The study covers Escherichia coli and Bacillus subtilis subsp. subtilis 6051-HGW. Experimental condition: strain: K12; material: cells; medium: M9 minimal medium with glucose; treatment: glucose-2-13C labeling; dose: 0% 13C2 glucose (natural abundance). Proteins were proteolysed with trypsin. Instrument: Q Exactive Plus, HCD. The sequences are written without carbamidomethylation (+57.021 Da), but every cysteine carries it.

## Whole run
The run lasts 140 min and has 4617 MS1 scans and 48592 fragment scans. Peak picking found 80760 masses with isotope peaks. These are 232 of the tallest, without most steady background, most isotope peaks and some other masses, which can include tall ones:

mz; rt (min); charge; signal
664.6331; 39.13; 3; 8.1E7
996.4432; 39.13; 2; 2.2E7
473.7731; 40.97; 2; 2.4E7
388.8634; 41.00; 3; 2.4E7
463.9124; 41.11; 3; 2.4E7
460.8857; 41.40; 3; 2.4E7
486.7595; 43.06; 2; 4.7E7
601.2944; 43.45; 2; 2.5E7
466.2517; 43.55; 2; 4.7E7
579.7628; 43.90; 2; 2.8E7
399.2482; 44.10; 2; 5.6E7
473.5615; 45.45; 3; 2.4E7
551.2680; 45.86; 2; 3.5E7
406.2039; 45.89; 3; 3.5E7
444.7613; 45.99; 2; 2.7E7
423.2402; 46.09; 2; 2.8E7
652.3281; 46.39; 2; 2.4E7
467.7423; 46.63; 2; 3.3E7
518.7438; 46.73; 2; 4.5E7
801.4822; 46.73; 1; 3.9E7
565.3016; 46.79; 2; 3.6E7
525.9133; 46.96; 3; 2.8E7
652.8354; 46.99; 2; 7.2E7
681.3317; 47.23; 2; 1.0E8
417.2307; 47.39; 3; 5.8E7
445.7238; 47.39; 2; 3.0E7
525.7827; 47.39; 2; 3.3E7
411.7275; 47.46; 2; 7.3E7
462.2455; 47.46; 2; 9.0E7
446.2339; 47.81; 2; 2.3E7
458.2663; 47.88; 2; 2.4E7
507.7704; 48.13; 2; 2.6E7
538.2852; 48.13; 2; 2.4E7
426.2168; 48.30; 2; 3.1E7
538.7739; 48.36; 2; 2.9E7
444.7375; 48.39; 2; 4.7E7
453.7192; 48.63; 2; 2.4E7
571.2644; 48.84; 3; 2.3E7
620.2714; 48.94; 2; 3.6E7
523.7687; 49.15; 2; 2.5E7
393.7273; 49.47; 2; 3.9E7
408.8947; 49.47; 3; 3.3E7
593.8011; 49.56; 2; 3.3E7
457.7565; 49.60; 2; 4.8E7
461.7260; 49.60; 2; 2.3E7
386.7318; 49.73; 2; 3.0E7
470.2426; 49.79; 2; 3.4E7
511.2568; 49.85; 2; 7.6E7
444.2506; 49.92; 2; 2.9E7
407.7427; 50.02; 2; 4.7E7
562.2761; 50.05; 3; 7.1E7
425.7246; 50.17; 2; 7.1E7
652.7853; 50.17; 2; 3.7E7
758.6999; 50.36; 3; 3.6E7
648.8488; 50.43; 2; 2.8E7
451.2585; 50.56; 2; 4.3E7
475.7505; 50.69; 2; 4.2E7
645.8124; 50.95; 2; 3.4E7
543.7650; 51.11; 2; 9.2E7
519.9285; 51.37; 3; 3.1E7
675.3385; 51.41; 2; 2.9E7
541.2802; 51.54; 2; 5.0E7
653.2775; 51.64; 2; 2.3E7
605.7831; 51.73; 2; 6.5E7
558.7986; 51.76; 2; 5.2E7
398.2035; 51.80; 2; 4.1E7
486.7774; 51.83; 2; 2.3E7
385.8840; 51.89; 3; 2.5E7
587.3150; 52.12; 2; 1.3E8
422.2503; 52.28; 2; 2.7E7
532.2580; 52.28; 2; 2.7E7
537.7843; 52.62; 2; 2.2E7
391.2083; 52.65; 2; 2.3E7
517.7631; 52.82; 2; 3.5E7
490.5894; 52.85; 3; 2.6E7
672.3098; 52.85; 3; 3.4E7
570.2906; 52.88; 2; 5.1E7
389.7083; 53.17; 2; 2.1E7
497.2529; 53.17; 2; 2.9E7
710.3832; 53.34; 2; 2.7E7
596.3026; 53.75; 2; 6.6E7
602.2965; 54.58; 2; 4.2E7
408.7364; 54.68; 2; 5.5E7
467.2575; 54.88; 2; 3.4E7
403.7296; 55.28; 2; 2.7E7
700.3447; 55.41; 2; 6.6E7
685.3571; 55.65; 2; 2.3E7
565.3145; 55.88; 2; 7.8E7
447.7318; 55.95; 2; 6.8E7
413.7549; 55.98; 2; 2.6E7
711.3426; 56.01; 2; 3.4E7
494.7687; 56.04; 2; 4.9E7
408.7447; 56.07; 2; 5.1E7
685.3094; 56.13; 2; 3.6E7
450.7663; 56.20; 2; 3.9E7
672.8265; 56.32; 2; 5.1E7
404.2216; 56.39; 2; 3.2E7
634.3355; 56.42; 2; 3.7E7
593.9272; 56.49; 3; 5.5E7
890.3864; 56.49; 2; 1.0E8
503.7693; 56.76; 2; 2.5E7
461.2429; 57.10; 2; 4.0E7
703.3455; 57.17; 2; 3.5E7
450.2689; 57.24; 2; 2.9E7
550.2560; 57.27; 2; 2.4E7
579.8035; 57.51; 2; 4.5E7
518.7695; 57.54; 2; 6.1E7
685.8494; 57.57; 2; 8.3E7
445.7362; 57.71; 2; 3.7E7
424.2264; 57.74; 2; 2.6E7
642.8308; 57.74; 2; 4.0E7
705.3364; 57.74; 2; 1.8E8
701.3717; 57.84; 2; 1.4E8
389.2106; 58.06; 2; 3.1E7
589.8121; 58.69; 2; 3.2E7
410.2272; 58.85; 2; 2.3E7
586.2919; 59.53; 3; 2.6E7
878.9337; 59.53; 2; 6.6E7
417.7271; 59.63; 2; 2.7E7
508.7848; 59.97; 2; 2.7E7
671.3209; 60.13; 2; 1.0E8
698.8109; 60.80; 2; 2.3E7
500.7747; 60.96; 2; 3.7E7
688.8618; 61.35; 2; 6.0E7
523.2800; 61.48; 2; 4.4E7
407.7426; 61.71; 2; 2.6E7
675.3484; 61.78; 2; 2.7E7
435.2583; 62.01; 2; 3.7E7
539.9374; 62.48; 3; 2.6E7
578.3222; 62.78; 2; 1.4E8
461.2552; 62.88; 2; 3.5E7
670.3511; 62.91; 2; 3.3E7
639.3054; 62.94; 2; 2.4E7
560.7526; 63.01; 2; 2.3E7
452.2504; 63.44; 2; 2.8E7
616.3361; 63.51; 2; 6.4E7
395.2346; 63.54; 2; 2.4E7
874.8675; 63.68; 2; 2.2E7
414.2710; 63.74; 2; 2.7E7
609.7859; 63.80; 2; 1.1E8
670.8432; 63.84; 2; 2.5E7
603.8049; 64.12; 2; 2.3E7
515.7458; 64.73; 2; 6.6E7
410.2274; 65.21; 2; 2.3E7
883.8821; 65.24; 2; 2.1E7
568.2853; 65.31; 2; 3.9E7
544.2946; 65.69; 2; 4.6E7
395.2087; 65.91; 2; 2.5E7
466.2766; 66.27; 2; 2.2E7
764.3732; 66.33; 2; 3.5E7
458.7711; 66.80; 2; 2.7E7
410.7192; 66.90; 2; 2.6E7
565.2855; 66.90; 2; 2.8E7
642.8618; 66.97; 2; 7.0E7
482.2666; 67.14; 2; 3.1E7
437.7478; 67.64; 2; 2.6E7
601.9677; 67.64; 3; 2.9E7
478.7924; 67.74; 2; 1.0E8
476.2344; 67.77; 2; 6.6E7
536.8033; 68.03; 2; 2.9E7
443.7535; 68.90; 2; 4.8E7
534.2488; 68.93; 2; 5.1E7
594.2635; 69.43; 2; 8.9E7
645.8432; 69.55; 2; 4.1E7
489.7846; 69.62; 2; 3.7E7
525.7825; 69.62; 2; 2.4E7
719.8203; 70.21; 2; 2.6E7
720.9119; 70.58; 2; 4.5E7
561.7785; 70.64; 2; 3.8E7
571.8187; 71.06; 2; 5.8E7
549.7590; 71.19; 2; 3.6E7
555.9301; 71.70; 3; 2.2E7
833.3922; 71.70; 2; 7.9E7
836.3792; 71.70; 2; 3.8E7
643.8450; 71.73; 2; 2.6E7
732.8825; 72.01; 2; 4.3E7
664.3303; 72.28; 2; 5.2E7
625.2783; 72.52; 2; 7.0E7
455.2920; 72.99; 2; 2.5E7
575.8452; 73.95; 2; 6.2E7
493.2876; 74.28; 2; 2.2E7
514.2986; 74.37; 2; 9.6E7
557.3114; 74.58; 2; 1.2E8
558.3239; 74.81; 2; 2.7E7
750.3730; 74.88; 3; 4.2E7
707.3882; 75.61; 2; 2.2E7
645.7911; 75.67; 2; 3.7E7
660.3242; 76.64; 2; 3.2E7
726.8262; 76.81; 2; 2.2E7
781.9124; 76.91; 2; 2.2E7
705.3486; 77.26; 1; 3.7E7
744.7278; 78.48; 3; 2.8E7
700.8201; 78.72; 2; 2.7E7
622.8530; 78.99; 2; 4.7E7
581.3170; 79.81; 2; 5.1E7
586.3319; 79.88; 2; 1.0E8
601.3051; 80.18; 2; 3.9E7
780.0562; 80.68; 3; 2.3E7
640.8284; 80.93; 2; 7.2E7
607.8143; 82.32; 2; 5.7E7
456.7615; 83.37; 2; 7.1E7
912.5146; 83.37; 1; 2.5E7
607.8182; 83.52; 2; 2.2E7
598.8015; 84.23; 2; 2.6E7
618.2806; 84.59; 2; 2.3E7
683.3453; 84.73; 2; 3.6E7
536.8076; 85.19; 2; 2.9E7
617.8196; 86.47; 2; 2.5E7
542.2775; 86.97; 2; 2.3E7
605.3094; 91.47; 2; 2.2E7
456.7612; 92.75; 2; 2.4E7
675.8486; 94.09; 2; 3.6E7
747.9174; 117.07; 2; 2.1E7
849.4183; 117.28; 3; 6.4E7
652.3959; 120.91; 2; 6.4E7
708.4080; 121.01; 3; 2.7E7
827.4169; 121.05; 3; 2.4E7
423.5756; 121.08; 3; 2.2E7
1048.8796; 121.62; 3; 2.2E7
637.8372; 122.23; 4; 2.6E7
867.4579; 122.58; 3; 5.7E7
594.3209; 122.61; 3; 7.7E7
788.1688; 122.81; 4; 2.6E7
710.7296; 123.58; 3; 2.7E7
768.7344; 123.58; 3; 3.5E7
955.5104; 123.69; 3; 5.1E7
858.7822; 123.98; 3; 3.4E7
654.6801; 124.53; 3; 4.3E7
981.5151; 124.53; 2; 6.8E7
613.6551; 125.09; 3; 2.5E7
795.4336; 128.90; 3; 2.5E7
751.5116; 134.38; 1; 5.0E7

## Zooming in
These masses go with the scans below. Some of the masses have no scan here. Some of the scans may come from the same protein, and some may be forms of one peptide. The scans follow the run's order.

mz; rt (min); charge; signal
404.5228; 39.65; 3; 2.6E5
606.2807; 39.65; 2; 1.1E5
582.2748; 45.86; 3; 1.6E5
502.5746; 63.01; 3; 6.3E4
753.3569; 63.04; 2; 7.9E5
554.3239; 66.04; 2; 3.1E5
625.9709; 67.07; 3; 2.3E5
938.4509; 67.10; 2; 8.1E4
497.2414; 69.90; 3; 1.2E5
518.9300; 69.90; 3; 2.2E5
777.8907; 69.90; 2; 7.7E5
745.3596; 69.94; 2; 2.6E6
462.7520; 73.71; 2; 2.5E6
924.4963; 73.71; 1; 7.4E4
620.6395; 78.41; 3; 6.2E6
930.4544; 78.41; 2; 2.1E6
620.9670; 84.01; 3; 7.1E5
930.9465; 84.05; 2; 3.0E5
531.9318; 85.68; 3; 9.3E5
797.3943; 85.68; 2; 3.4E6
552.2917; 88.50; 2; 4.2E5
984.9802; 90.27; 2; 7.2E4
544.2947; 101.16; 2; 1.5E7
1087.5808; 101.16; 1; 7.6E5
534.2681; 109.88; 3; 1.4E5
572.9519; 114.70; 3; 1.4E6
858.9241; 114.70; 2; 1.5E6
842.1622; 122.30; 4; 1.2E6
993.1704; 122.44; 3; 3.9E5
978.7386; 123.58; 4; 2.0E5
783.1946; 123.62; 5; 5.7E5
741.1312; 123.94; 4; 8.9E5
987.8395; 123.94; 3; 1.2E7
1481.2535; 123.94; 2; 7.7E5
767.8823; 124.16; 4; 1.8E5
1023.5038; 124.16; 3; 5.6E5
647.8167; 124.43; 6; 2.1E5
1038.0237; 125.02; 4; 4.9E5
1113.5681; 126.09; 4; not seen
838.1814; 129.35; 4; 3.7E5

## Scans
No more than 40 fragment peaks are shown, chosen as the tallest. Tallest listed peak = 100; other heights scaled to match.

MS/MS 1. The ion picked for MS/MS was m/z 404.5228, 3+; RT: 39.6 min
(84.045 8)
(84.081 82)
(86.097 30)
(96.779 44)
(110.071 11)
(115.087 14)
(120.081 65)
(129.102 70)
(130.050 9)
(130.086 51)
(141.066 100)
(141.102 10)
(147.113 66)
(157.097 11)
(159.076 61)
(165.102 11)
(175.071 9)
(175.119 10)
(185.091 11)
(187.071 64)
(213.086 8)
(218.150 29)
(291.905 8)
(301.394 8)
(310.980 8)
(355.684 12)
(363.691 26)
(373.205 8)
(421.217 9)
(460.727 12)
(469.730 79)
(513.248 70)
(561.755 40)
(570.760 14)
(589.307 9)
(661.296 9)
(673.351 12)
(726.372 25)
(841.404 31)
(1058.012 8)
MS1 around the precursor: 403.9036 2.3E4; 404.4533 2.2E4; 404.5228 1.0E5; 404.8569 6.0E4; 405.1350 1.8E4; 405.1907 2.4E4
Fragment matches: Imm-E-18 at 84.045 | Imm-K-17 at 84.081 | Imm-L/I at 86.097 | Imm-H at 110.071 | y1-18 at 129.102 | y1-17 at 130.086 | y1 at 147.113 | SP-28 internal at 157.097 | a2 at 159.076 | SP internal at 185.091 | b2 at 187.071 | PD internal at 213.086 | y2 at 218.150 | y6(2+) at 363.691 | y8-18(2+) at 460.727 | y8(2+) at 469.730 | y9(2+) at 513.248 | y10-18(2+) at 561.755 | y10(2+) at 570.760 | y6 at 726.372 | y7 at 841.404
Suggested sequence: ADSPDHEELAK
Confidence in the match: 99%

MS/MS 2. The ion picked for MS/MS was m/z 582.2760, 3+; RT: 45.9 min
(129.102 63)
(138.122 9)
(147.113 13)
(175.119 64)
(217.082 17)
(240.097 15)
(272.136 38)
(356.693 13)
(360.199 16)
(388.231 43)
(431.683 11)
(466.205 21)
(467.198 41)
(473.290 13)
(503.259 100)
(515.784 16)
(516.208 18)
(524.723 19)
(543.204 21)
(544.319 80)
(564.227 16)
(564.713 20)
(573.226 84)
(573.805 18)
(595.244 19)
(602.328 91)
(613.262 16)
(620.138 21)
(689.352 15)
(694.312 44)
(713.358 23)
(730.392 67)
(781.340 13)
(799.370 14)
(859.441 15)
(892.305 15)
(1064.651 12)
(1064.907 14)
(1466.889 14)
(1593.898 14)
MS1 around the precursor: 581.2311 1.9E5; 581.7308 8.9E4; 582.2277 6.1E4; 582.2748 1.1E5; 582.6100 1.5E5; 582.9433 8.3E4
Fragment matches: y1 at 175.119 | TD internal at 217.082 | y6-18(2+) at 356.693 | y3 at 388.231 | y4 at 503.259 | b6-18 at 595.244 | y5 at 602.328 | b6 at 613.262 | b7-18 at 694.312 | y6-17 at 713.358 | y6 at 730.392 | b8-18 at 781.340 | b8 at 799.370 | y7 at 859.441
Suggested sequence: ATHTDSVSSEQVDNVR
Confidence in the match: 99%

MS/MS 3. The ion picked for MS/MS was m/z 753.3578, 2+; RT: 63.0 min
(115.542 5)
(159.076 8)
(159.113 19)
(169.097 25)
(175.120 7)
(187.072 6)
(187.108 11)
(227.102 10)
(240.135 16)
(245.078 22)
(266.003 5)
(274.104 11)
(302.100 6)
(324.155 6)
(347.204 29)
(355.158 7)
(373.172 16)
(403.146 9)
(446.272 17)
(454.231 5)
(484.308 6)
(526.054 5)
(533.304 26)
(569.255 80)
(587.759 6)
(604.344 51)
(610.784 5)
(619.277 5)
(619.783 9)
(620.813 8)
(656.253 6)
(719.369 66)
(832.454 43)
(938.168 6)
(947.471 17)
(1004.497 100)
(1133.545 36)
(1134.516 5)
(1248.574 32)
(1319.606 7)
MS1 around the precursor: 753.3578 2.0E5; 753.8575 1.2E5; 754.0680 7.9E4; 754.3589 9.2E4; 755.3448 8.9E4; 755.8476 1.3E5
Fragment matches: SA internal at 159.076 | a2 at 159.113 | b2-18 at 169.097 | y1 at 175.120 | AD internal at 187.072 | b2 at 187.108 | b3-18 at 240.135 | DE internal at 245.078 | SAD internal at 274.104 | DEG internal at 302.100 | y3 at 347.204 | b4-18 at 355.158 | b4 at 373.172 | SADE internal at 403.146 | y4 at 446.272 | y5 at 533.304 | y6 at 604.344 | b7-18 at 656.253 | y7 at 719.369 | y8 at 832.454 | y9 at 947.471 | y10 at 1004.497 | y11 at 1133.545 | y12 at 1248.574 | y13 at 1319.606
Suggested sequence: VSADEGDLDASVATR
Confidence in the match: 99%

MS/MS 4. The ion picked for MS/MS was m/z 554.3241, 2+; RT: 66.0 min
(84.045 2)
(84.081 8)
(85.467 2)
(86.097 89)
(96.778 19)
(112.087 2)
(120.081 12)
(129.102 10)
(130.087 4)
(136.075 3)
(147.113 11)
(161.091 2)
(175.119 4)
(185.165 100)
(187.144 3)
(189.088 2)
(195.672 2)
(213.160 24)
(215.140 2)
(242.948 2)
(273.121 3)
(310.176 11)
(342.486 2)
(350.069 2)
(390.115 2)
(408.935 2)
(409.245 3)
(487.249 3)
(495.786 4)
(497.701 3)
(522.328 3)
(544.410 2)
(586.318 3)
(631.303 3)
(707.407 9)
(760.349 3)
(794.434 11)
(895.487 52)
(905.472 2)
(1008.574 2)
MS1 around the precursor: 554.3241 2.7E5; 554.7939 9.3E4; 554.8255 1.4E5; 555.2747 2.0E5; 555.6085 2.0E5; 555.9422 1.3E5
Fragment matches: Imm-Q-17 at 84.045 | Imm-K-17 at 84.081 | Imm-L/I at 86.097 | y1-18 at 129.102 | y1-17 at 130.087 | Imm-Y at 136.075 | y1 at 147.113 | TS-28 internal at 161.091 | a2 at 185.165 | IT-28 internal at 187.144 | TS internal at 189.088 | b2 at 213.160 | IT internal at 215.140 | SGQ internal at 273.121 | y2 at 310.176 | y3 at 409.245 | y9-18(2+) at 495.786 | y4 at 522.328 | b6 at 586.318 | y6 at 707.407 | y7 at 794.434 | y8 at 895.487 | y9 at 1008.574
Suggested sequence: VITSGQLVYK
Confidence in the match: 99%

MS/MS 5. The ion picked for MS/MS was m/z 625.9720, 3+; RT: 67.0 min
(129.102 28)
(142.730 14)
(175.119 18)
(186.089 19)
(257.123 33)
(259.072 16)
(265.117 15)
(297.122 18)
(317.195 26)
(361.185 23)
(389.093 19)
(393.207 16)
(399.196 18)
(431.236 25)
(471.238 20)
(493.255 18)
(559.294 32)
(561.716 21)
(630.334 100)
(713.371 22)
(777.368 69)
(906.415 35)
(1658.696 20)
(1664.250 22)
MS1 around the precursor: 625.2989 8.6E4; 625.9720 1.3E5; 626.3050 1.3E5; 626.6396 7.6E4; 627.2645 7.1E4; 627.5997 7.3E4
Fragment matches: y1 at 175.119 | AN internal at 186.089 | b3 at 257.123 | y3 at 317.195 | y4 at 431.236 | y5 at 559.294 | y6 at 630.334 | b9 at 713.371 | y7 at 777.368 | y8 at 906.415
Suggested sequence: AANAGGVATSGLEM(ox)AQNAAR
Confidence in the match: 90%

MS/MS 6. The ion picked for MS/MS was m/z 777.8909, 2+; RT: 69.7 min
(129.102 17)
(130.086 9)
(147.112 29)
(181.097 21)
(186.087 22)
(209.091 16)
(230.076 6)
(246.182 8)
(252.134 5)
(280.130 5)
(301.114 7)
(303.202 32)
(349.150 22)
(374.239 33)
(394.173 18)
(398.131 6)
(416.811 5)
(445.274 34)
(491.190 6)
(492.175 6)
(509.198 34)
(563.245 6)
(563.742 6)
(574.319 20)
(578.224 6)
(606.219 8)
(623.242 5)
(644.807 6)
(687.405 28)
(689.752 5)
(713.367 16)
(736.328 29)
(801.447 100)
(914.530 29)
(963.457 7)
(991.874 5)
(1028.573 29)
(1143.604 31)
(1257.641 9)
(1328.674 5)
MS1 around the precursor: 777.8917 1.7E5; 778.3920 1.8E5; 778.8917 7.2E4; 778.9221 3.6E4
Fragment matches: y1-18 at 129.102 | y1-17 at 130.086 | y1 at 147.112 | AN internal at 186.087 | b2-18 at 209.091 | ND internal at 230.076 | y2 at 246.182 | b3-18 at 280.130 | AND internal at 301.114 | y3 at 303.202 | y4 at 374.239 | b4-18 at 394.173 | y5 at 445.274 | b5-18 at 509.198 | y6 at 574.319 | b6-18 at 623.242 | y7 at 687.405 | y14(2+) at 713.367 | b7-18 at 736.328 | y8 at 801.447 | y9 at 914.530 | b9-18 at 963.457 | y10 at 1028.573 | y11 at 1143.604 | y12 at 1257.641 | y13 at 1328.674
Suggested sequence: EPANDNINLEAAGVK
Confidence in the match: 99%

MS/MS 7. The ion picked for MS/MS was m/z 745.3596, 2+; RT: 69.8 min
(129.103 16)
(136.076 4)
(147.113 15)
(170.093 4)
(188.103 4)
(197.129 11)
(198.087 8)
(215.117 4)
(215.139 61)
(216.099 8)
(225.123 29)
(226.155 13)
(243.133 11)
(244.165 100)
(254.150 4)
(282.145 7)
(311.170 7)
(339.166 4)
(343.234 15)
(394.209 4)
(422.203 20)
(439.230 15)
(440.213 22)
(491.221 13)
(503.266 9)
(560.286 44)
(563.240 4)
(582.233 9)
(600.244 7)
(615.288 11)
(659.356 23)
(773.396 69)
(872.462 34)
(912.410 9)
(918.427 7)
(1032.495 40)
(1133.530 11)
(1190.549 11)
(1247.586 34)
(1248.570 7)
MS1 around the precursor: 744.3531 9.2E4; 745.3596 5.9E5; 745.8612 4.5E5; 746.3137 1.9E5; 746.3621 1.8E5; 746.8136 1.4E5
Fragment matches: y1-18 at 129.103 | y1 at 147.113 | VP internal at 197.129 | GGT-18 internal at 198.087 | a2 at 215.139 | GGT internal at 216.099 | b2-18 at 225.123 | y2-18 at 226.155 | b2 at 243.133 | y2 at 244.165 | b3-18 at 282.145 | b4-18 at 339.166 | y3 at 343.234 | b5-18 at 440.213 | y4 at 503.266 | y5 at 560.286 | b6-18 at 600.244 | y12-18(2+) at 615.288 | y6 at 659.356 | y7 at 773.396 | y8 at 872.462 | y9 at 1032.495 | y10 at 1133.530 | y11 at 1190.549 | y12 at 1247.586
Suggested sequence: ELGGTCVNVGCVPK
Confidence in the match: 99%

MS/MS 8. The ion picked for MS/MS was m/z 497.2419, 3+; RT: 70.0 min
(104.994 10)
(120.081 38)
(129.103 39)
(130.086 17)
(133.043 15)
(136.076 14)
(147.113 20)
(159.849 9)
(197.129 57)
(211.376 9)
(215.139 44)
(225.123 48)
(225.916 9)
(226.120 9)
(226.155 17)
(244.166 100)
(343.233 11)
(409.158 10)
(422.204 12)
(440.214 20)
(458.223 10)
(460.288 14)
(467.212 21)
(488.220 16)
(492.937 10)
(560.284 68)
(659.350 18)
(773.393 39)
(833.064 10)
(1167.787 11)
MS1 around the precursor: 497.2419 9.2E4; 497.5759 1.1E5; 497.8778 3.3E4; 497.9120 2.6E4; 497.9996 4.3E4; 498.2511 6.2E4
Same neutral mass as scan 7, at another charge and at about the same time. Recurring here: that scan's y1, y2, y3, y5, y6 and y7.
Fragment matches: y1-18 at 129.103 | y1-17 at 130.086 | Imm-C(cam) at 133.043 | y1 at 147.113 | VP internal at 197.129 | a2 at 215.139 | b2-18 at 225.123 | y2-18 at 226.155 | y2 at 244.166 | y3 at 343.233 | b5-18 at 440.214 | b5 at 458.223 | y5 at 560.284 | y6 at 659.350 | y7 at 773.393
Suggested sequence: ELGGTCVNVGCVPK
Confidence in the match: 99%

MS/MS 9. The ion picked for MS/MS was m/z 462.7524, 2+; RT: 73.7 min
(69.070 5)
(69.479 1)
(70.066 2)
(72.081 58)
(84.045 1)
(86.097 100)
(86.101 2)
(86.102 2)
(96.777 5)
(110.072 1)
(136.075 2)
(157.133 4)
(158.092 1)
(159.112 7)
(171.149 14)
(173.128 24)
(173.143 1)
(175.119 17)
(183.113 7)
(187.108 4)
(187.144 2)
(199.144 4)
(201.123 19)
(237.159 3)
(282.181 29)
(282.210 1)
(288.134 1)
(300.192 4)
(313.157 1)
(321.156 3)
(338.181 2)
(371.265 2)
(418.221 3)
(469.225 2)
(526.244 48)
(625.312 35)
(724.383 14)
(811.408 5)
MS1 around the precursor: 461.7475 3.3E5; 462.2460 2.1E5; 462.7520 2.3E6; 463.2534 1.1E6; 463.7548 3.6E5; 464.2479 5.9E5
Fragment matches: Imm-V at 72.081 | Imm-L/I at 86.097 | Imm-Y at 136.075 | y1-17 at 158.092 | SV-28 internal at 159.112 | VV-28 internal at 171.149 | a2 at 173.128 | y1 at 175.119 | b2-18 at 183.113 | SV internal at 187.108 | VV internal at 199.144 | b2 at 201.123 | b3-18 at 282.181 | b3 at 300.192 | y5(2+) at 313.157 | y2-17 at 321.156 | y2 at 338.181 | y3 at 469.225 | y4 at 526.244 | y5 at 625.312 | y6 at 724.383 | y7 at 811.408
Suggested sequence: ISVVGMYR
Confidence in the match: 99%

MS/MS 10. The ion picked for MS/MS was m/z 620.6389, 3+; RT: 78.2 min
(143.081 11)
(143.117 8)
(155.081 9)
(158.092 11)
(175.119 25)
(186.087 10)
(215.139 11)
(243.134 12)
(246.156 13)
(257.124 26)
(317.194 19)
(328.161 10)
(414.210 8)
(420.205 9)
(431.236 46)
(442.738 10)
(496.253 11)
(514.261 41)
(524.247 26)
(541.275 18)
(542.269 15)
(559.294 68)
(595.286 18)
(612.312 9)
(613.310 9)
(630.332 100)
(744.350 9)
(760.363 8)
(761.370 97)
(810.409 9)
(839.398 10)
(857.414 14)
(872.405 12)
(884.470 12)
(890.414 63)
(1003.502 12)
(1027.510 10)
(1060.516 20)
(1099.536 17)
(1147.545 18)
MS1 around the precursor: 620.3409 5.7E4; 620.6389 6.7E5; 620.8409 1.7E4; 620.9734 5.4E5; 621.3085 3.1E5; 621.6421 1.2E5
Against scan 5, this peptide measures about 16.00 Da lighter. Recurring here: scan 5's b3, y1, y3, y4, y5 and y6. Shifted by that mass: that scan's y7 to 761.370, y8 to 890.414.
Fragment matches: b2 at 143.081 | y1-17 at 158.092 | y1 at 175.119 | AN internal at 186.087 | LE-28 internal at 215.139 | LE internal at 243.134 | y2 at 246.156 | b3 at 257.124 | y3 at 317.194 | b4 at 328.161 | y4-17 at 414.210 | y4 at 431.236 | b7-17 at 524.247 | b7 at 541.275 | y5-17 at 542.269 | y5 at 559.294 | b8-17 at 595.286 | b8 at 612.312 | y6-17 at 613.310 | y6 at 630.332 | y7-17 at 744.350 | y7 at 761.370 | b11-18 at 839.398 | b11 at 857.414 | y8-18 at 872.405 | y8 at 890.414 | y9 at 1003.502 | y10 at 1060.516 | b13 at 1099.536 | y11 at 1147.545
Suggested sequence: AANAGGVATSGLEMAQNAAR
Confidence in the match: 99%

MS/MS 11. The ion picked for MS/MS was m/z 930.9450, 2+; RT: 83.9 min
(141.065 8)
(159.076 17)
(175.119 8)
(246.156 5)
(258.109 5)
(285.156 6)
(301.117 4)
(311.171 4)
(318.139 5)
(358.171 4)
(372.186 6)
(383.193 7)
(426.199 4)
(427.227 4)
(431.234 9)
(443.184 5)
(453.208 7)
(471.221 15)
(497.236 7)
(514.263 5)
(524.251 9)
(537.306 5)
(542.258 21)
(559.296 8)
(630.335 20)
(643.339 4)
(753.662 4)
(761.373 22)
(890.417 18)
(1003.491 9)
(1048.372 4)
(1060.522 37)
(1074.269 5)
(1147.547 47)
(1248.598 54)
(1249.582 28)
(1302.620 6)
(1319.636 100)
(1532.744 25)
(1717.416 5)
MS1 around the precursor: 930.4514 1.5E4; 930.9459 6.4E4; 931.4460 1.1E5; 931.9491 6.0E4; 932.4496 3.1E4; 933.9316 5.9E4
Relative to scan 10, the neutral mass is about 0.98 Da heavier. The peaks in common include that scan's y4, y5, y6, y7, y8, y9, y10 and y11. Shifted by that mass: that scan's b3 to 258.109, b7 to 542.258.
Fragment matches: y1 at 175.119 | y2 at 246.156 | b3 at 258.109 | AGGV internal at 285.156 | y4 at 431.234 | b6 at 443.184 | a7 at 514.263 | b7-18 at 524.251 | b7 at 542.258 | y5 at 559.296 | y6 at 630.335 | y7 at 761.373 | y8 at 890.417 | y9 at 1003.491 | y10 at 1060.522 | y11 at 1147.547 | y12 at 1248.598 | b15 at 1302.620 | y13 at 1319.636 | y16 at 1532.744
Suggested sequence: AAN(deam)AGGVATSGLEMAQNAAR
Confidence in the match: 95%

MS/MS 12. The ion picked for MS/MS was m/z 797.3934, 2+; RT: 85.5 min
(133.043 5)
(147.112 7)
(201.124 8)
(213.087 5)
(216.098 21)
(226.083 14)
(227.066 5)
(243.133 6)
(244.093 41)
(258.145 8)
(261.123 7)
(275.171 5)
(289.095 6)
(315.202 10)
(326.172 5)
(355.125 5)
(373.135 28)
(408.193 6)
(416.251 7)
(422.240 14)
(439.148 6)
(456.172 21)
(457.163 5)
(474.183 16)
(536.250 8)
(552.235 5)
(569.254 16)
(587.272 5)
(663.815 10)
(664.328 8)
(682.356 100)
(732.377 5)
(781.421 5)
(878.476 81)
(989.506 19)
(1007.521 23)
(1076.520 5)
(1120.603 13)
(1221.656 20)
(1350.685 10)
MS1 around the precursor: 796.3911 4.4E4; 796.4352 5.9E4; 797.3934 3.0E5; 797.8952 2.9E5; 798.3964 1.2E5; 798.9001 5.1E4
Fragment matches: y1 at 147.112 | a2 at 216.098 | b2-18 at 226.083 | b2-17 at 227.066 | LE internal at 243.133 | b2 at 244.093 | y2-17 at 258.145 | PY internal at 261.123 | y2 at 275.171 | EPV internal at 326.172 | b3-18 at 355.125 | b3 at 373.135 | PYF internal at 408.193 | y3 at 422.240 | b4-18 at 456.172 | b4 at 474.183 | PYFQ internal at 536.250 | b5-18 at 569.254 | b5 at 587.272 | y5 at 682.356 | y6 at 781.421 | y7 at 878.476 | y8-18 at 989.506 | y8 at 1007.521 | y9 at 1120.603 | y10 at 1221.656 | y11 at 1350.685
Suggested sequence: NEETLEPVPYFQK
Confidence in the match: 99%

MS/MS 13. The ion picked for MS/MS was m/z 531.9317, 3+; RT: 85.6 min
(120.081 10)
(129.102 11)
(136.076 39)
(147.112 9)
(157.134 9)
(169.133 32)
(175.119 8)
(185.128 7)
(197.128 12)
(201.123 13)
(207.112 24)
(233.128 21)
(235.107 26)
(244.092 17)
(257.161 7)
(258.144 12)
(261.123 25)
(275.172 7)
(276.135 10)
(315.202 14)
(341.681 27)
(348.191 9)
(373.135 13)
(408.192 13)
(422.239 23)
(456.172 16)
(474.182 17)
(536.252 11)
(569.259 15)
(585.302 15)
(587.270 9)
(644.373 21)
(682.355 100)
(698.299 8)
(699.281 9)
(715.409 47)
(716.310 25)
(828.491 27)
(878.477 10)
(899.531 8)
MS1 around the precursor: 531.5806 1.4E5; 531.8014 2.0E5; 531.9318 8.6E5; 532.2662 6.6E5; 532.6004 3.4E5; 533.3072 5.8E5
The same neutral mass as scan 12, at another charge and at about the same time. Shared peaks include that scan's b3, b4, b5, y1, y2, y3, y5 and y7.
Fragment matches: Imm-F at 120.081 | y1-18 at 129.102 | Imm-Y at 136.076 | y1 at 147.112 | PV-28 internal at 169.133 | PV internal at 197.128 | PY-28 internal at 233.128 | b2 at 244.092 | y2-18 at 257.161 | y2-17 at 258.144 | PY internal at 261.123 | y2 at 275.172 | FQ internal at 276.135 | y5(2+) at 341.681 | b3 at 373.135 | PYF internal at 408.192 | y3 at 422.239 | b4-18 at 456.172 | b4 at 474.182 | PYFQ internal at 536.252 | b5-18 at 569.259 | y4 at 585.302 | b5 at 587.270 | y5 at 682.355 | b6-18 at 698.299 | b6-17 at 699.281 | b6 at 716.310 | y7 at 878.477
Suggested sequence: NEETLEPVPYFQK
Confidence in the match: 99%
Likely interfering peptide: YAIALNLER [z=2] - y1 at 175.119 | b2 at 235.107 | b3 at 348.191 | y5 at 644.373 | y6 at 715.409 | y7 at 828.491 | y8 at 899.531

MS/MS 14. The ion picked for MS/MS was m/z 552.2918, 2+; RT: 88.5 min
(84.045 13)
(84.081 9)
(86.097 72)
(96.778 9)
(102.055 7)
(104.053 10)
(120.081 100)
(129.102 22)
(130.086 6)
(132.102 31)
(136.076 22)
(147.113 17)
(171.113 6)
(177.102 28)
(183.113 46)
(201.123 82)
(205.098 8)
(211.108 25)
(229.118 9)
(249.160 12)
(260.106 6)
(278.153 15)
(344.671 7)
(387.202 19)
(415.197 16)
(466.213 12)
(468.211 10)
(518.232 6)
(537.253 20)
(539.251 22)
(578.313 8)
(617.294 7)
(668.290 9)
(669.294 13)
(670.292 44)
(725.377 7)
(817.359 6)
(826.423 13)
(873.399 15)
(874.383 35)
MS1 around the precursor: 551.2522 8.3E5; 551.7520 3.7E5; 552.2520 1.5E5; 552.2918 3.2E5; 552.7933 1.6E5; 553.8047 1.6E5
Fragment matches: Imm-Q-17 at 84.045 | Imm-L/I at 86.097 | Imm-M at 104.053 | y1 at 132.102 | b2 at 171.113 | b6 at 617.294 | b9 at 873.399
Suggested sequence: VADAM(ox)LAQGVI
Confidence in the match: 90%

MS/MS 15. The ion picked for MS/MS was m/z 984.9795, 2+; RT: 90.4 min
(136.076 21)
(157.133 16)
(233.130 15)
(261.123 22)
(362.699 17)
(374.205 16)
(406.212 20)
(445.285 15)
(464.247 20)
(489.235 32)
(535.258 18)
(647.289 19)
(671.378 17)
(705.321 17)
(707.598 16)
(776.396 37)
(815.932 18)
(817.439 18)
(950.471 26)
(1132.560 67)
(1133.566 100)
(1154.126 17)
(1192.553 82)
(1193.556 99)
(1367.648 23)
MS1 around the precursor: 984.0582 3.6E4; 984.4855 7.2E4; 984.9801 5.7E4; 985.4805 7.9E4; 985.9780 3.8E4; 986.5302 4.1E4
Fragment matches: none
Suggested sequence: no peptide assigned

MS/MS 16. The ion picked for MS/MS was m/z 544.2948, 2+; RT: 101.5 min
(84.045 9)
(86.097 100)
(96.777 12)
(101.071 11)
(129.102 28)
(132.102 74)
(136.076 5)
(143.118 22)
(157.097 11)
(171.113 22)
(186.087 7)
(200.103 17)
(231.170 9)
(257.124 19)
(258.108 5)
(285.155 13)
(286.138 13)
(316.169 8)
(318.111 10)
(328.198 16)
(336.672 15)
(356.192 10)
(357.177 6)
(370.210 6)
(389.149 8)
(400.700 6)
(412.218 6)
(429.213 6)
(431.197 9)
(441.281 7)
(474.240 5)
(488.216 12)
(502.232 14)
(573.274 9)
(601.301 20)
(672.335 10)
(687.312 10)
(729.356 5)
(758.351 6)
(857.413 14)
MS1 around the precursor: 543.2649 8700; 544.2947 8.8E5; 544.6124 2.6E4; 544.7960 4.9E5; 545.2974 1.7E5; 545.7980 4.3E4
Compared with scan 14, this peptide measures about 15.99 Da lighter. The peaks in common include scan 14's b2 and y1. Moved by the same mass: that scan's b6 to 601.301, b9 to 857.413.
Fragment matches: Imm-Q-17 at 84.045 | Imm-L/I at 86.097 | Imm-Q at 101.071 | GV-28 internal at 129.102 | y1 at 132.102 | a2 at 143.118 | GV internal at 157.097 | b2 at 171.113 | QG internal at 186.087 | AQ internal at 200.103 | y2 at 231.170 | AQG internal at 257.124 | ADA internal at 258.108 | QGV internal at 285.155 | b3 at 286.138 | AML internal at 316.169 | DAM internal at 318.111 | AQGV internal at 356.192 | b4 at 357.177 | LAQG internal at 370.210 | ADAM internal at 389.149 | DAML internal at 431.197 | b5 at 488.216 | b6 at 601.301 | b7 at 672.335 | b9 at 857.413
Suggested sequence: VADAMLAQGVI
Confidence in the match: 99%

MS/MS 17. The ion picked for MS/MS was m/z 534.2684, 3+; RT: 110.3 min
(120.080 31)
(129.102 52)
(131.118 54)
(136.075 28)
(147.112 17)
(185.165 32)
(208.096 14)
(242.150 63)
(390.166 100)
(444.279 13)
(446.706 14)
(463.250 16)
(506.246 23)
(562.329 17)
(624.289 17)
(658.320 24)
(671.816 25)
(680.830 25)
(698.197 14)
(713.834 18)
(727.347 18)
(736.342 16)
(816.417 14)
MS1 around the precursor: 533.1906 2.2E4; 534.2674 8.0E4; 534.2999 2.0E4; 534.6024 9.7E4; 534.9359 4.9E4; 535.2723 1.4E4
Fragment matches: none
Suggested sequence: no peptide assigned

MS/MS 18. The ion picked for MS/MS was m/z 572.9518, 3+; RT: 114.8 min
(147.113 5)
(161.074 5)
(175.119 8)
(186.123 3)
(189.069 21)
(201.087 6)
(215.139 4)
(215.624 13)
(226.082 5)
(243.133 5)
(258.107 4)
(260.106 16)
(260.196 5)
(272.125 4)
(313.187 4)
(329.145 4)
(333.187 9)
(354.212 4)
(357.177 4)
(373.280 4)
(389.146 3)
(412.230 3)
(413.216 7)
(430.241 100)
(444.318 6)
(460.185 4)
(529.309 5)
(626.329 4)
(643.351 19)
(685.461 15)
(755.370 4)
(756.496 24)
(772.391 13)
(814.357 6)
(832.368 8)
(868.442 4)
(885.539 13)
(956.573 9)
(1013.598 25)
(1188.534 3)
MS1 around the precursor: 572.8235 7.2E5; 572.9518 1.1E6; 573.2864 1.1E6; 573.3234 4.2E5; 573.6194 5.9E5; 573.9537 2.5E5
Fragment matches: y1 at 175.119 | LE-28 internal at 215.139 | y4(2+) at 215.624 | LE internal at 243.133 | DGV internal at 272.125 | y3 at 333.187 | LEN internal at 357.177 | y4-18 at 412.230 | y4-17 at 413.216 | y4 at 430.241 | y5 at 529.309 | y6-17 at 626.329 | y6 at 643.351 | y7-17 at 755.370 | y7 at 772.391 | b9-18 at 814.357 | b9 at 832.368 | b12 at 1188.534
Suggested sequence: AGLGMMDGVLENVPSAR
Confidence in the match: 90%
Likely interfering peptide: MGAEAIQALLK [z=2] - y1 at 147.113 | b2 at 189.069 | b3 at 260.106 | y2 at 260.196 | y3 at 373.280 | b4 at 389.146 | y4 at 444.318 | b5 at 460.185 | y6 at 685.461 | y7 at 756.496 | y8 at 885.539 | y9 at 956.573 | y10 at 1013.598

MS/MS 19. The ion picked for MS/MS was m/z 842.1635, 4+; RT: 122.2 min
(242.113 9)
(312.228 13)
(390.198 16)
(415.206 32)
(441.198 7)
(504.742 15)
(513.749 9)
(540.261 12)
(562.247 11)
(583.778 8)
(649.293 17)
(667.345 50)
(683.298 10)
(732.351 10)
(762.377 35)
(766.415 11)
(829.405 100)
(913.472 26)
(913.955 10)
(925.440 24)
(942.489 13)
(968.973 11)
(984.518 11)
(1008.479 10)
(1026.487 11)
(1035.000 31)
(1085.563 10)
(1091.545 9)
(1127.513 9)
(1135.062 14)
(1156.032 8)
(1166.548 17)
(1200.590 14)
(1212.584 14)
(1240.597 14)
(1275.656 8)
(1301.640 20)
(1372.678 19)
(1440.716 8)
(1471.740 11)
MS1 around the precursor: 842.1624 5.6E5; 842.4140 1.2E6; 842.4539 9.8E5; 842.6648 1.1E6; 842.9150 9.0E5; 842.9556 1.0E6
Fragment matches: y4 at 390.198 | y9(2+) at 415.206 | PDVE internal at 441.198 | b9-18(2+) at 504.742 | b9(2+) at 513.749 | b10-18(2+) at 540.261 | y6 at 562.247 | b11-18(2+) at 583.778 | b6 at 649.293 | y8 at 732.351 | b7 at 762.377 | y9 at 829.405 | b8 at 925.440 | y10 at 942.489 | y19-17(2+) at 968.973 | b9-18 at 1008.479 | b9 at 1026.487 | y20(2+) at 1035.000 | y21(2+) at 1091.545 | y22(2+) at 1135.062 | b21(2+) at 1156.032 | b11-18 at 1166.548 | b22(2+) at 1212.584 | y13 at 1275.656
Suggested sequence: AHPDVELYTASIDQGLNEHGYIIPGLGDAGDK
Confidence in the match: 90%
Likely interfering peptide: LVVATDTAFVPFEFK [z=2] - b3 at 312.228 | y5 at 667.345 | y6 at 766.415 | y8 at 984.518 | y9 at 1085.563 | y10 at 1200.590 | y11 at 1301.640 | y12 at 1372.678 | y13 at 1471.740

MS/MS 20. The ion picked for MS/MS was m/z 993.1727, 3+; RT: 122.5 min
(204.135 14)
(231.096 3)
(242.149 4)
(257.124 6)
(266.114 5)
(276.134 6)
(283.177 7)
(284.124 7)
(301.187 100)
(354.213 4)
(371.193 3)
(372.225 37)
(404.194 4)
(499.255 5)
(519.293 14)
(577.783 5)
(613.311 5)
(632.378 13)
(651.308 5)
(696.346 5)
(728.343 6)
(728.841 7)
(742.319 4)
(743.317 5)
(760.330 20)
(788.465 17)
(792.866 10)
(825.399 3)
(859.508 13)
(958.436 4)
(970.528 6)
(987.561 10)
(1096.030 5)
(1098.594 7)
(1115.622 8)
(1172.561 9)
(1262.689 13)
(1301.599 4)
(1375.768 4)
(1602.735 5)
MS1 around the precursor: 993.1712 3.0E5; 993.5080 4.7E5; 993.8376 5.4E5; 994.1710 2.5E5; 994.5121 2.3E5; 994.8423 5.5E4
Fragment matches: y2 at 204.135 | TE internal at 231.096 | b3 at 242.149 | QQ internal at 257.124 | FQ internal at 276.134 | y3-18 at 283.177 | y3 at 301.187 | y4-18 at 354.213 | b4 at 371.193 | y4 at 372.225 | FQQ internal at 404.194 | b6 at 499.255 | y5 at 519.293 | y6 at 632.378 | b8-18 at 742.319 | b8 at 760.330 | y8 at 788.465 | y9 at 859.508 | b10 at 958.436 | y10-17 at 970.528 | y10 at 987.561 | y11-17 at 1098.594 | y11 at 1115.622 | b12 at 1172.561 | y12 at 1262.689 | b13 at 1301.599 | y13 at 1375.768 | b16 at 1602.735
Suggested sequence: AVAEGANM(ox)PTTIEATELFQQAGVLFAPGK
Confidence in the match: 99%

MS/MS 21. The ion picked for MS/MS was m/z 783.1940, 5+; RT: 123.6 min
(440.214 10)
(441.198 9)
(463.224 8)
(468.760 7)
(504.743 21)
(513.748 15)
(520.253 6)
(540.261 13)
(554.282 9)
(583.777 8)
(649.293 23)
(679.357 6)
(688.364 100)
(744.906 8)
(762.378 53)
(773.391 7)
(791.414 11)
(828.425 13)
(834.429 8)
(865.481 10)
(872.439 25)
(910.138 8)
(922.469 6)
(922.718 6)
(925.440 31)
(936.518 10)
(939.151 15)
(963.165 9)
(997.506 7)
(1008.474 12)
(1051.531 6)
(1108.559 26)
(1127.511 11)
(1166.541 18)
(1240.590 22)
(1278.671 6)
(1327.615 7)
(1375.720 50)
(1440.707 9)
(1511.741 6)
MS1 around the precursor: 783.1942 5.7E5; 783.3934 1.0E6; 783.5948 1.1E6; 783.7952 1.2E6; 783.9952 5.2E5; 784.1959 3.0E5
Relative to scan 19, this peptide measures about 546.31 Da heavier. The peaks in common include that scan's b6, b7, b8 and b9(2+). Moved by the same mass, divided by the ion's charge: scan 19's y4 to 936.518 (y9 here), y6 to 1108.559 (y11 here), y8 to 1278.671 (y13 here), y9 to 1375.720 (y14 here), y9(2+) to 688.364 (y14(2+) here).
Fragment matches: PGLGD internal at 440.214 | PDVE internal at 441.198 | b8(2+) at 463.224 | y9(2+) at 468.760 | b9-18(2+) at 504.743 | b9(2+) at 513.748 | b5 at 520.253 | b10-18(2+) at 540.261 | PDVEL internal at 554.282 | b11-18(2+) at 583.777 | b6 at 649.293 | y14-18(2+) at 679.357 | y14(2+) at 688.364 | y15(2+) at 744.906 | b7 at 762.378 | y23(3+) at 791.414 | y8 at 865.481 | y25(3+) at 872.439 | y26(3+) at 910.138 | b8 at 925.440 | y9 at 936.518 | y27(3+) at 939.151 | b9-18 at 1008.474 | y10 at 1051.531 | y11 at 1108.559 | b11-18 at 1166.541 | y13 at 1278.671 | y14 at 1375.720
Suggested sequence: AHPDVELYTASIDQGLNEHGYIIPGLGDAGDKIFGTK
Confidence in the match: 90%

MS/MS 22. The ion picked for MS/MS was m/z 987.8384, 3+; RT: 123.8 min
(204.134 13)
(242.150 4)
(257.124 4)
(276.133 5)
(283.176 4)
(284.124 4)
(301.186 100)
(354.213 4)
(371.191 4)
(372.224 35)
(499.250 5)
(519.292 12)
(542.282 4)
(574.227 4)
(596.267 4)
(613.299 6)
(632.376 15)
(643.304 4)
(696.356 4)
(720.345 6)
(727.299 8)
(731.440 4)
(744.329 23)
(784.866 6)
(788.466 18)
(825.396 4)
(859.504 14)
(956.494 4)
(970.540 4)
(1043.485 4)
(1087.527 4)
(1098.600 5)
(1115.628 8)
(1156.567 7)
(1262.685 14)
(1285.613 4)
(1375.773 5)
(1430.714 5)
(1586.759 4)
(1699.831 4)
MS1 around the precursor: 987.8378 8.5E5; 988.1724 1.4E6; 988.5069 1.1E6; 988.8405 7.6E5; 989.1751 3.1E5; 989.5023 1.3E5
Compared with scan 20, this peptide measures about 16.00 Da lighter. The peaks in common include scan 20's y4, y5, y6, y8, y9, y11, y12 and y13. Shifted by that mass: scan 20's b8 to 744.329, b12 to 1156.567, b13 to 1285.613.
Fragment matches: y2 at 204.134 | b3 at 242.150 | QQ internal at 257.124 | FQ internal at 276.133 | y3-18 at 283.176 | y3 at 301.186 | y4-18 at 354.213 | b4 at 371.191 | y4 at 372.224 | b6 at 499.250 | y5 at 519.292 | PTTIE internal at 542.282 | b7-17 at 596.267 | b7 at 613.299 | y6 at 632.376 | y7 at 731.440 | b8 at 744.329 | y8 at 788.466 | y9 at 859.504 | y10-17 at 970.540 | b11 at 1043.485 | y11-17 at 1098.600 | y11 at 1115.628 | b12 at 1156.567 | y12 at 1262.685 | b13 at 1285.613 | y13 at 1375.773 | b17 at 1699.831
Suggested sequence: AVAEGANMPTTIEATELFQQAGVLFAPGK
Confidence in the match: 99%

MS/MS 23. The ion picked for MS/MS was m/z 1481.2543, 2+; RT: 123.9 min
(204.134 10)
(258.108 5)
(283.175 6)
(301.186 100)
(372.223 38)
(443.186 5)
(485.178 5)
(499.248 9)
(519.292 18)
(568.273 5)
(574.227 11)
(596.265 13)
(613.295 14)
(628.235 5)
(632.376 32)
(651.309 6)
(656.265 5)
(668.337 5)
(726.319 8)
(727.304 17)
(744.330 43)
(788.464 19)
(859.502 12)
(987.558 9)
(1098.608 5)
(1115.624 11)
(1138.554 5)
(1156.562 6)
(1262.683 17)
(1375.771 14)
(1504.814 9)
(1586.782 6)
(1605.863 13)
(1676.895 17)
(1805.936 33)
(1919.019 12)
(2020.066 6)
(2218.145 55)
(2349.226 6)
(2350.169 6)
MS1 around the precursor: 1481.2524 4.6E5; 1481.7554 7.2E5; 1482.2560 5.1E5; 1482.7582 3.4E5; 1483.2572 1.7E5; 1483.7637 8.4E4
The same neutral mass as scan 22, in a different charge state and at about the same time. Shared peaks include that scan's y4, y5, y6, y8, y9, y11, y12 and y13.
Fragment matches: y2 at 204.134 | AEG internal at 258.108 | y3-18 at 283.175 | y3 at 301.186 | y4 at 372.223 | b6 at 499.248 | y5 at 519.292 | b7-17 at 596.265 | b7 at 613.295 | y6 at 632.376 | b8-18 at 726.319 | b8-17 at 727.304 | b8 at 744.330 | y8 at 788.464 | y9 at 859.502 | y10 at 987.558 | y11 at 1115.624 | b12-18 at 1138.554 | b12 at 1156.562 | y12 at 1262.683 | y13 at 1375.771 | y14 at 1504.814 | y15 at 1605.863 | y16 at 1676.895 | y17 at 1805.936 | y18 at 1919.019 | y19 at 2020.066 | y22 at 2349.226
Suggested sequence: AVAEGANMPTTIEATELFQQAGVLFAPGK
Confidence in the match: 99%

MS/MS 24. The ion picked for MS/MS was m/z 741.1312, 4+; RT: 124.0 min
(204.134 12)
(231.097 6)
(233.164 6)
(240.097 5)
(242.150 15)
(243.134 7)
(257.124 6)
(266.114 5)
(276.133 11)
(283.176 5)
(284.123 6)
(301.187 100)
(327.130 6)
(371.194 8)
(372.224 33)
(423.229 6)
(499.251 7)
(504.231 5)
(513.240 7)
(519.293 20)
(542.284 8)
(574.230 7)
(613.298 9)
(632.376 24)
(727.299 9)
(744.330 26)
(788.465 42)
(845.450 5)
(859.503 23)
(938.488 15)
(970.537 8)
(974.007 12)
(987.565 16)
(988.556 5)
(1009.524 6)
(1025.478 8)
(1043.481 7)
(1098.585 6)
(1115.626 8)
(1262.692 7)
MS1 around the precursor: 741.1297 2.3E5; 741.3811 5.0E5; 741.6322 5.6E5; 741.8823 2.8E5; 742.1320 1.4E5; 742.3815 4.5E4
The same neutral mass as scan 23, in a different charge state and at about the same time. The peaks in common include that scan's y4, y5, y6, y8, y9, y10, y11 and y12.
Fragment matches: y2 at 204.134 | TE internal at 231.097 | b3 at 242.150 | IE internal at 243.134 | QQ internal at 257.124 | FQ internal at 276.133 | y3-18 at 283.176 | y3 at 301.187 | b4 at 371.194 | y4 at 372.224 | b6 at 499.251 | y5 at 519.293 | PTTIE internal at 542.284 | b7 at 613.298 | y6 at 632.376 | b8 at 744.330 | y8 at 788.465 | y9 at 859.503 | y10-17 at 970.537 | y10 at 987.565 | b11-18 at 1025.478 | b11 at 1043.481 | y11-17 at 1098.585 | y11 at 1115.626 | y12 at 1262.692
Suggested sequence: AVAEGANMPTTIEATELFQQAGVLFAPGK
Confidence in the match: 99%

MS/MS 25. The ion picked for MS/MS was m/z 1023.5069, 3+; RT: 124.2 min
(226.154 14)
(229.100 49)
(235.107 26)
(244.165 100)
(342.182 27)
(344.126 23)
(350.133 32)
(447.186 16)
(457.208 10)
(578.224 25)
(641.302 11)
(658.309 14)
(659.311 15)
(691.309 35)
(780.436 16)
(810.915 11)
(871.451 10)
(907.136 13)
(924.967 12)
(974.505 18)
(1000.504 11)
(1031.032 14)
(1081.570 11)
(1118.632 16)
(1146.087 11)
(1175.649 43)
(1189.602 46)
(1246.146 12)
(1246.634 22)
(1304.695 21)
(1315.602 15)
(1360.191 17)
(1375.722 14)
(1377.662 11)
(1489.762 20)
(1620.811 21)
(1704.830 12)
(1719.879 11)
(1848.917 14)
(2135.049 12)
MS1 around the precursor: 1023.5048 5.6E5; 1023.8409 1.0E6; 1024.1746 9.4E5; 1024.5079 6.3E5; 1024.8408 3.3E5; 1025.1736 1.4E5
Fragment matches: y2-18 at 226.154 | PM internal at 229.100 | b2 at 235.107 | y2 at 244.165 | PMI internal at 342.182 | DPM internal at 344.126 | b3 at 350.133 | b4 at 447.186 | DPMI internal at 457.208 | b5 at 578.224 | b6 at 691.309 | y7 at 780.436 | y15(2+) at 810.915 | y17(2+) at 924.967 | y18(2+) at 974.505 | y19(2+) at 1031.032 | y20(2+) at 1081.570 | y10 at 1118.632 | y21(2+) at 1146.087 | y11 at 1175.649 | y22(2+) at 1189.602 | y23(2+) at 1246.146 | y12 at 1304.695 | y25(2+) at 1360.191 | y13 at 1375.722 | y14 at 1489.762 | y15 at 1620.811 | y16 at 1719.879 | y17 at 1848.917
Suggested sequence: SFDPMISETLVEVMNAEGPQLHTNAIPK
Confidence in the match: 99%

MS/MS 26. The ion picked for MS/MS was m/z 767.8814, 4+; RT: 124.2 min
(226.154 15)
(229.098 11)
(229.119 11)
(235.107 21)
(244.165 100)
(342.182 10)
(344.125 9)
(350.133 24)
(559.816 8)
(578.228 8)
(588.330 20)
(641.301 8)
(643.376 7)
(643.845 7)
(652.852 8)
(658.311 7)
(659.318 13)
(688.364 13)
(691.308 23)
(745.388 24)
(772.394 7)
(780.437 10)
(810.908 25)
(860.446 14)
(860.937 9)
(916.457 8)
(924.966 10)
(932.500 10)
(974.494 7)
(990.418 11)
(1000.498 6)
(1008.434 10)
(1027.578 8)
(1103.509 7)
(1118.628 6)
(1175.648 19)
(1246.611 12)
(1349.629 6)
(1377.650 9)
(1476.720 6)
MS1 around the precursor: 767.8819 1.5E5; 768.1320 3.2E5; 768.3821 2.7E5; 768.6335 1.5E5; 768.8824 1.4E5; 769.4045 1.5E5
The same neutral mass as scan 25, in a different charge state and at about the same time. Recurring here: that scan's b6, y2, y7, y10, y11, y15(2+), y17(2+) and y18(2+).
Fragment matches: y2-18 at 226.154 | PM internal at 229.098 | VE internal at 229.119 | b2 at 235.107 | y2 at 244.165 | PMI internal at 342.182 | DPM internal at 344.125 | b3 at 350.133 | y10(2+) at 559.816 | b5 at 578.228 | y11(2+) at 588.330 | y6 at 643.376 | y12-18(2+) at 643.845 | y12(2+) at 652.852 | y13(2+) at 688.364 | b6 at 691.308 | y14(2+) at 745.388 | y7 at 780.437 | y15(2+) at 810.908 | y16(2+) at 860.446 | y17-17(2+) at 916.457 | y17(2+) at 924.966 | y18(2+) at 974.494 | b9-18 at 990.418 | b9 at 1008.434 | b10-18 at 1103.509 | y10 at 1118.628 | y11 at 1175.648 | b12 at 1349.629
Suggested sequence: SFDPMISETLVEVMNAEGPQLHTNAIPK
Confidence in the match: 99%

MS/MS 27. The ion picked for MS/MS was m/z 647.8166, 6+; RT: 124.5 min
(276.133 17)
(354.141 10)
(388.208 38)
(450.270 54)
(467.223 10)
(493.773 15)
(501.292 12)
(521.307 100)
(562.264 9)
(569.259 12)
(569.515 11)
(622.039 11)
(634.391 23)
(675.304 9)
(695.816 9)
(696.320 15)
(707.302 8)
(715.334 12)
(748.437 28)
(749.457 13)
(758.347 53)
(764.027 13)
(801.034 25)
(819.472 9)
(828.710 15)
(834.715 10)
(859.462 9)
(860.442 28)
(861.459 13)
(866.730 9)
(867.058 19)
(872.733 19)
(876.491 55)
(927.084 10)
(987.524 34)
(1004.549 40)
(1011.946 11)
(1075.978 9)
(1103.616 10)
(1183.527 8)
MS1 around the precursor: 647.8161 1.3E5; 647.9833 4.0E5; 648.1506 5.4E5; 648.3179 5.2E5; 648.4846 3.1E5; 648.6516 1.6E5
Fragment matches: AGF internal at 276.133 | b3 at 388.208 | y4 at 450.270 | b4 at 501.292 | y5 at 521.307 | y6 at 634.391 | b18(3+) at 696.320 | b19(3+) at 715.334 | y7 at 748.437 | b20(3+) at 758.347 | b21(3+) at 801.034 | y8 at 819.472 | b22(3+) at 834.715 | y9-17 at 859.462 | b7 at 860.442 | b23(3+) at 872.733 | y9 at 876.491 | b24(3+) at 927.084 | y10-17 at 987.524 | y10 at 1004.549 | y11 at 1103.616
Suggested sequence: LHHIMLDIHHACVEHGGEGEQTNYVQGANIAGFVK
Confidence in the match: 99%

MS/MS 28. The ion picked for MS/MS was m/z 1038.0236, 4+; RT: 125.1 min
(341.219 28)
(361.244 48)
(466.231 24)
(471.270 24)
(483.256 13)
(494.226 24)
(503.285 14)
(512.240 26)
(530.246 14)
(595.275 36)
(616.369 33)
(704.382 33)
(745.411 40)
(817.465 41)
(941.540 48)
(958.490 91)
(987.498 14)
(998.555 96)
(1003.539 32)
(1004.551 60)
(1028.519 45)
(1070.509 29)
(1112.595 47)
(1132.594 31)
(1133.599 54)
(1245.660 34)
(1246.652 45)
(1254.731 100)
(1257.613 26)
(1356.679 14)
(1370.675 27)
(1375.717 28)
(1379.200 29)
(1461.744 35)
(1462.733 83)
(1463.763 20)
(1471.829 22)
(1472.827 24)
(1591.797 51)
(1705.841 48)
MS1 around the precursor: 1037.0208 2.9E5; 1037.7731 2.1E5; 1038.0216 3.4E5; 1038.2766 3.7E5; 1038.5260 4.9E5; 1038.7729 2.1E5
Fragment matches: none
Suggested sequence: not identified

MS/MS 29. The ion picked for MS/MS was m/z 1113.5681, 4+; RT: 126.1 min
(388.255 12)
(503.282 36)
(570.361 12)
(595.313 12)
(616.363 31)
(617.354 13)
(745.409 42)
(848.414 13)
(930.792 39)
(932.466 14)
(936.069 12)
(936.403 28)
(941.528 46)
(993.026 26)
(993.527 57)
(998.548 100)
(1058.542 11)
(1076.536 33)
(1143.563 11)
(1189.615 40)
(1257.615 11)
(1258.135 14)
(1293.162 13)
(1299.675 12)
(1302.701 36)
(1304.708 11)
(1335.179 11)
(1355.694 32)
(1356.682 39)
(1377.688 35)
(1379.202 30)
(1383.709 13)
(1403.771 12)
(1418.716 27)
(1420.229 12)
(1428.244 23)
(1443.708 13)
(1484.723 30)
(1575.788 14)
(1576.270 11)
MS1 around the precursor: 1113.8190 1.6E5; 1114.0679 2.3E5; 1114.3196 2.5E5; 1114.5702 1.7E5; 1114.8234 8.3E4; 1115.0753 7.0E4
Fragment matches: y3 at 388.255 | y4 at 503.282 | b11(2+) at 595.313 | y5 at 616.363 | y6 at 745.409 | y8 at 941.528 | y9 at 998.548 | b10 at 1076.536 | b11 at 1189.615 | b12 at 1302.701 | y12 at 1355.694 | b26-18(2+) at 1418.716 | y13 at 1484.723
Suggested sequence: FRELASEVGSLLTYEATADLETEKVTIEGWNGPVEIDQIK
Confidence in the match: 90%

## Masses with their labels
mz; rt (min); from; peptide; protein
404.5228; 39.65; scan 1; ADSPDHEELAK; mrr
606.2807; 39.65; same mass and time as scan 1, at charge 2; ADSPDHEELAK; mrr
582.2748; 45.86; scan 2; ATHTDSVSSEQVDNVR; relA
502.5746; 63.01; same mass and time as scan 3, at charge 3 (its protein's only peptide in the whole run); VSADEGDLDASVATR; fliH (rests on one peptide)
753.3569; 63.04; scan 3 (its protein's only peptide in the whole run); VSADEGDLDASVATR; fliH (rests on one peptide)
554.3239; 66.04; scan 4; VITSGQLVYK; mrr
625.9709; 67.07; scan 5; AANAGGVATSGLEM(ox)AQNAAR; gdhA
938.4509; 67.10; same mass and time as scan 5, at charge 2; AANAGGVATSGLEM(ox)AQNAAR; gdhA
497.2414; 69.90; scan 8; ELGGTCVNVGCVPK; gor
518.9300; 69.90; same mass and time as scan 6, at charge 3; EPANDNINLEAAGVK; gor
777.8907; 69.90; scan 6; EPANDNINLEAAGVK; gor
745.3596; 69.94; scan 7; ELGGTCVNVGCVPK; gor
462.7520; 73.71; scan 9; ISVVGMYR; upp
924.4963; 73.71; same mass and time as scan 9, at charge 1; ISVVGMYR; upp
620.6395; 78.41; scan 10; AANAGGVATSGLEMAQNAAR; gdhA
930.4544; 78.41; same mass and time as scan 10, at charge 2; AANAGGVATSGLEMAQNAAR; gdhA
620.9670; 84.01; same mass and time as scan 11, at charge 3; AAN(deam)AGGVATSGLEMAQNAAR; gdhA
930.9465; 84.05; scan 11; AAN(deam)AGGVATSGLEMAQNAAR; gdhA
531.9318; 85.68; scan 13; NEETLEPVPYFQK; upp
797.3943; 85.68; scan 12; NEETLEPVPYFQK; upp
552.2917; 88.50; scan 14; VADAM(ox)LAQGVI; gdhA
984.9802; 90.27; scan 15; not assigned; -
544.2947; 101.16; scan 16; VADAMLAQGVI; gdhA
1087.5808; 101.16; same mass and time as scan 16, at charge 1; VADAMLAQGVI; gdhA
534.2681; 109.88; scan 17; not assigned; -
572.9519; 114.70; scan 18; AGLGMMDGVLENVPSAR; upp
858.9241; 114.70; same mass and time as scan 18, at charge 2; AGLGMMDGVLENVPSAR; upp
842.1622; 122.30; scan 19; AHPDVELYTASIDQGLNEHGYIIPGLGDAGDK; upp
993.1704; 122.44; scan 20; AVAEGANM(ox)PTTIEATELFQQAGVLFAPGK; gdhA
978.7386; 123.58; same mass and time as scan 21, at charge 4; AHPDVELYTASIDQGLNEHGYIIPGLGDAGDKIFGTK; upp
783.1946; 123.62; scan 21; AHPDVELYTASIDQGLNEHGYIIPGLGDAGDKIFGTK; upp
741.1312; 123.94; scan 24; AVAEGANMPTTIEATELFQQAGVLFAPGK; gdhA
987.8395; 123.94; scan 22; AVAEGANMPTTIEATELFQQAGVLFAPGK; gdhA
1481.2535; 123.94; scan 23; AVAEGANMPTTIEATELFQQAGVLFAPGK; gdhA
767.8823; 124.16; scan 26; SFDPMISETLVEVMNAEGPQLHTNAIPK; gor
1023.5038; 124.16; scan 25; SFDPMISETLVEVMNAEGPQLHTNAIPK; gor
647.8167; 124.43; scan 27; LHHIMLDIHHACVEHGGEGEQTNYVQGANIAGFVK; gdhA
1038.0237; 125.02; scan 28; not assigned; -
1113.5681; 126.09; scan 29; FRELASEVGSLLTYEATADLETEKVTIEGWNGPVEIDQIK; upp
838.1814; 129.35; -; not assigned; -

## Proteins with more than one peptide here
- Scans 1 and 4: 2 peptides of Type IV methyl-directed restriction enzyme EcoKMrr (mrr, P24202). These scans cover residues 47-56 and 127-137 of its 304 residues.
- Scans 5, 10, 11, 14, 16, 20, 22, 23, 24 and 27: 4 peptides of NADP-specific glutamate dehydrogenase (gdhA, P00370). These scans cover residues 342-390 and 402-447 of its 447 residues.
- Scans 6, 7, 8, 25 and 26: 3 peptides of Glutathione reductase (gor, P06715). These scans cover residues 37-50, 205-232 and 264-278 of its 450 residues.
- Scans 9, 12, 13, 18, 19, 21 and 29: 6 peptides of Uracil phosphoribosyltransferase (upp, P0A8F2). These scans cover residues 28-67, 79-116 and 172-208 of its 208 residues.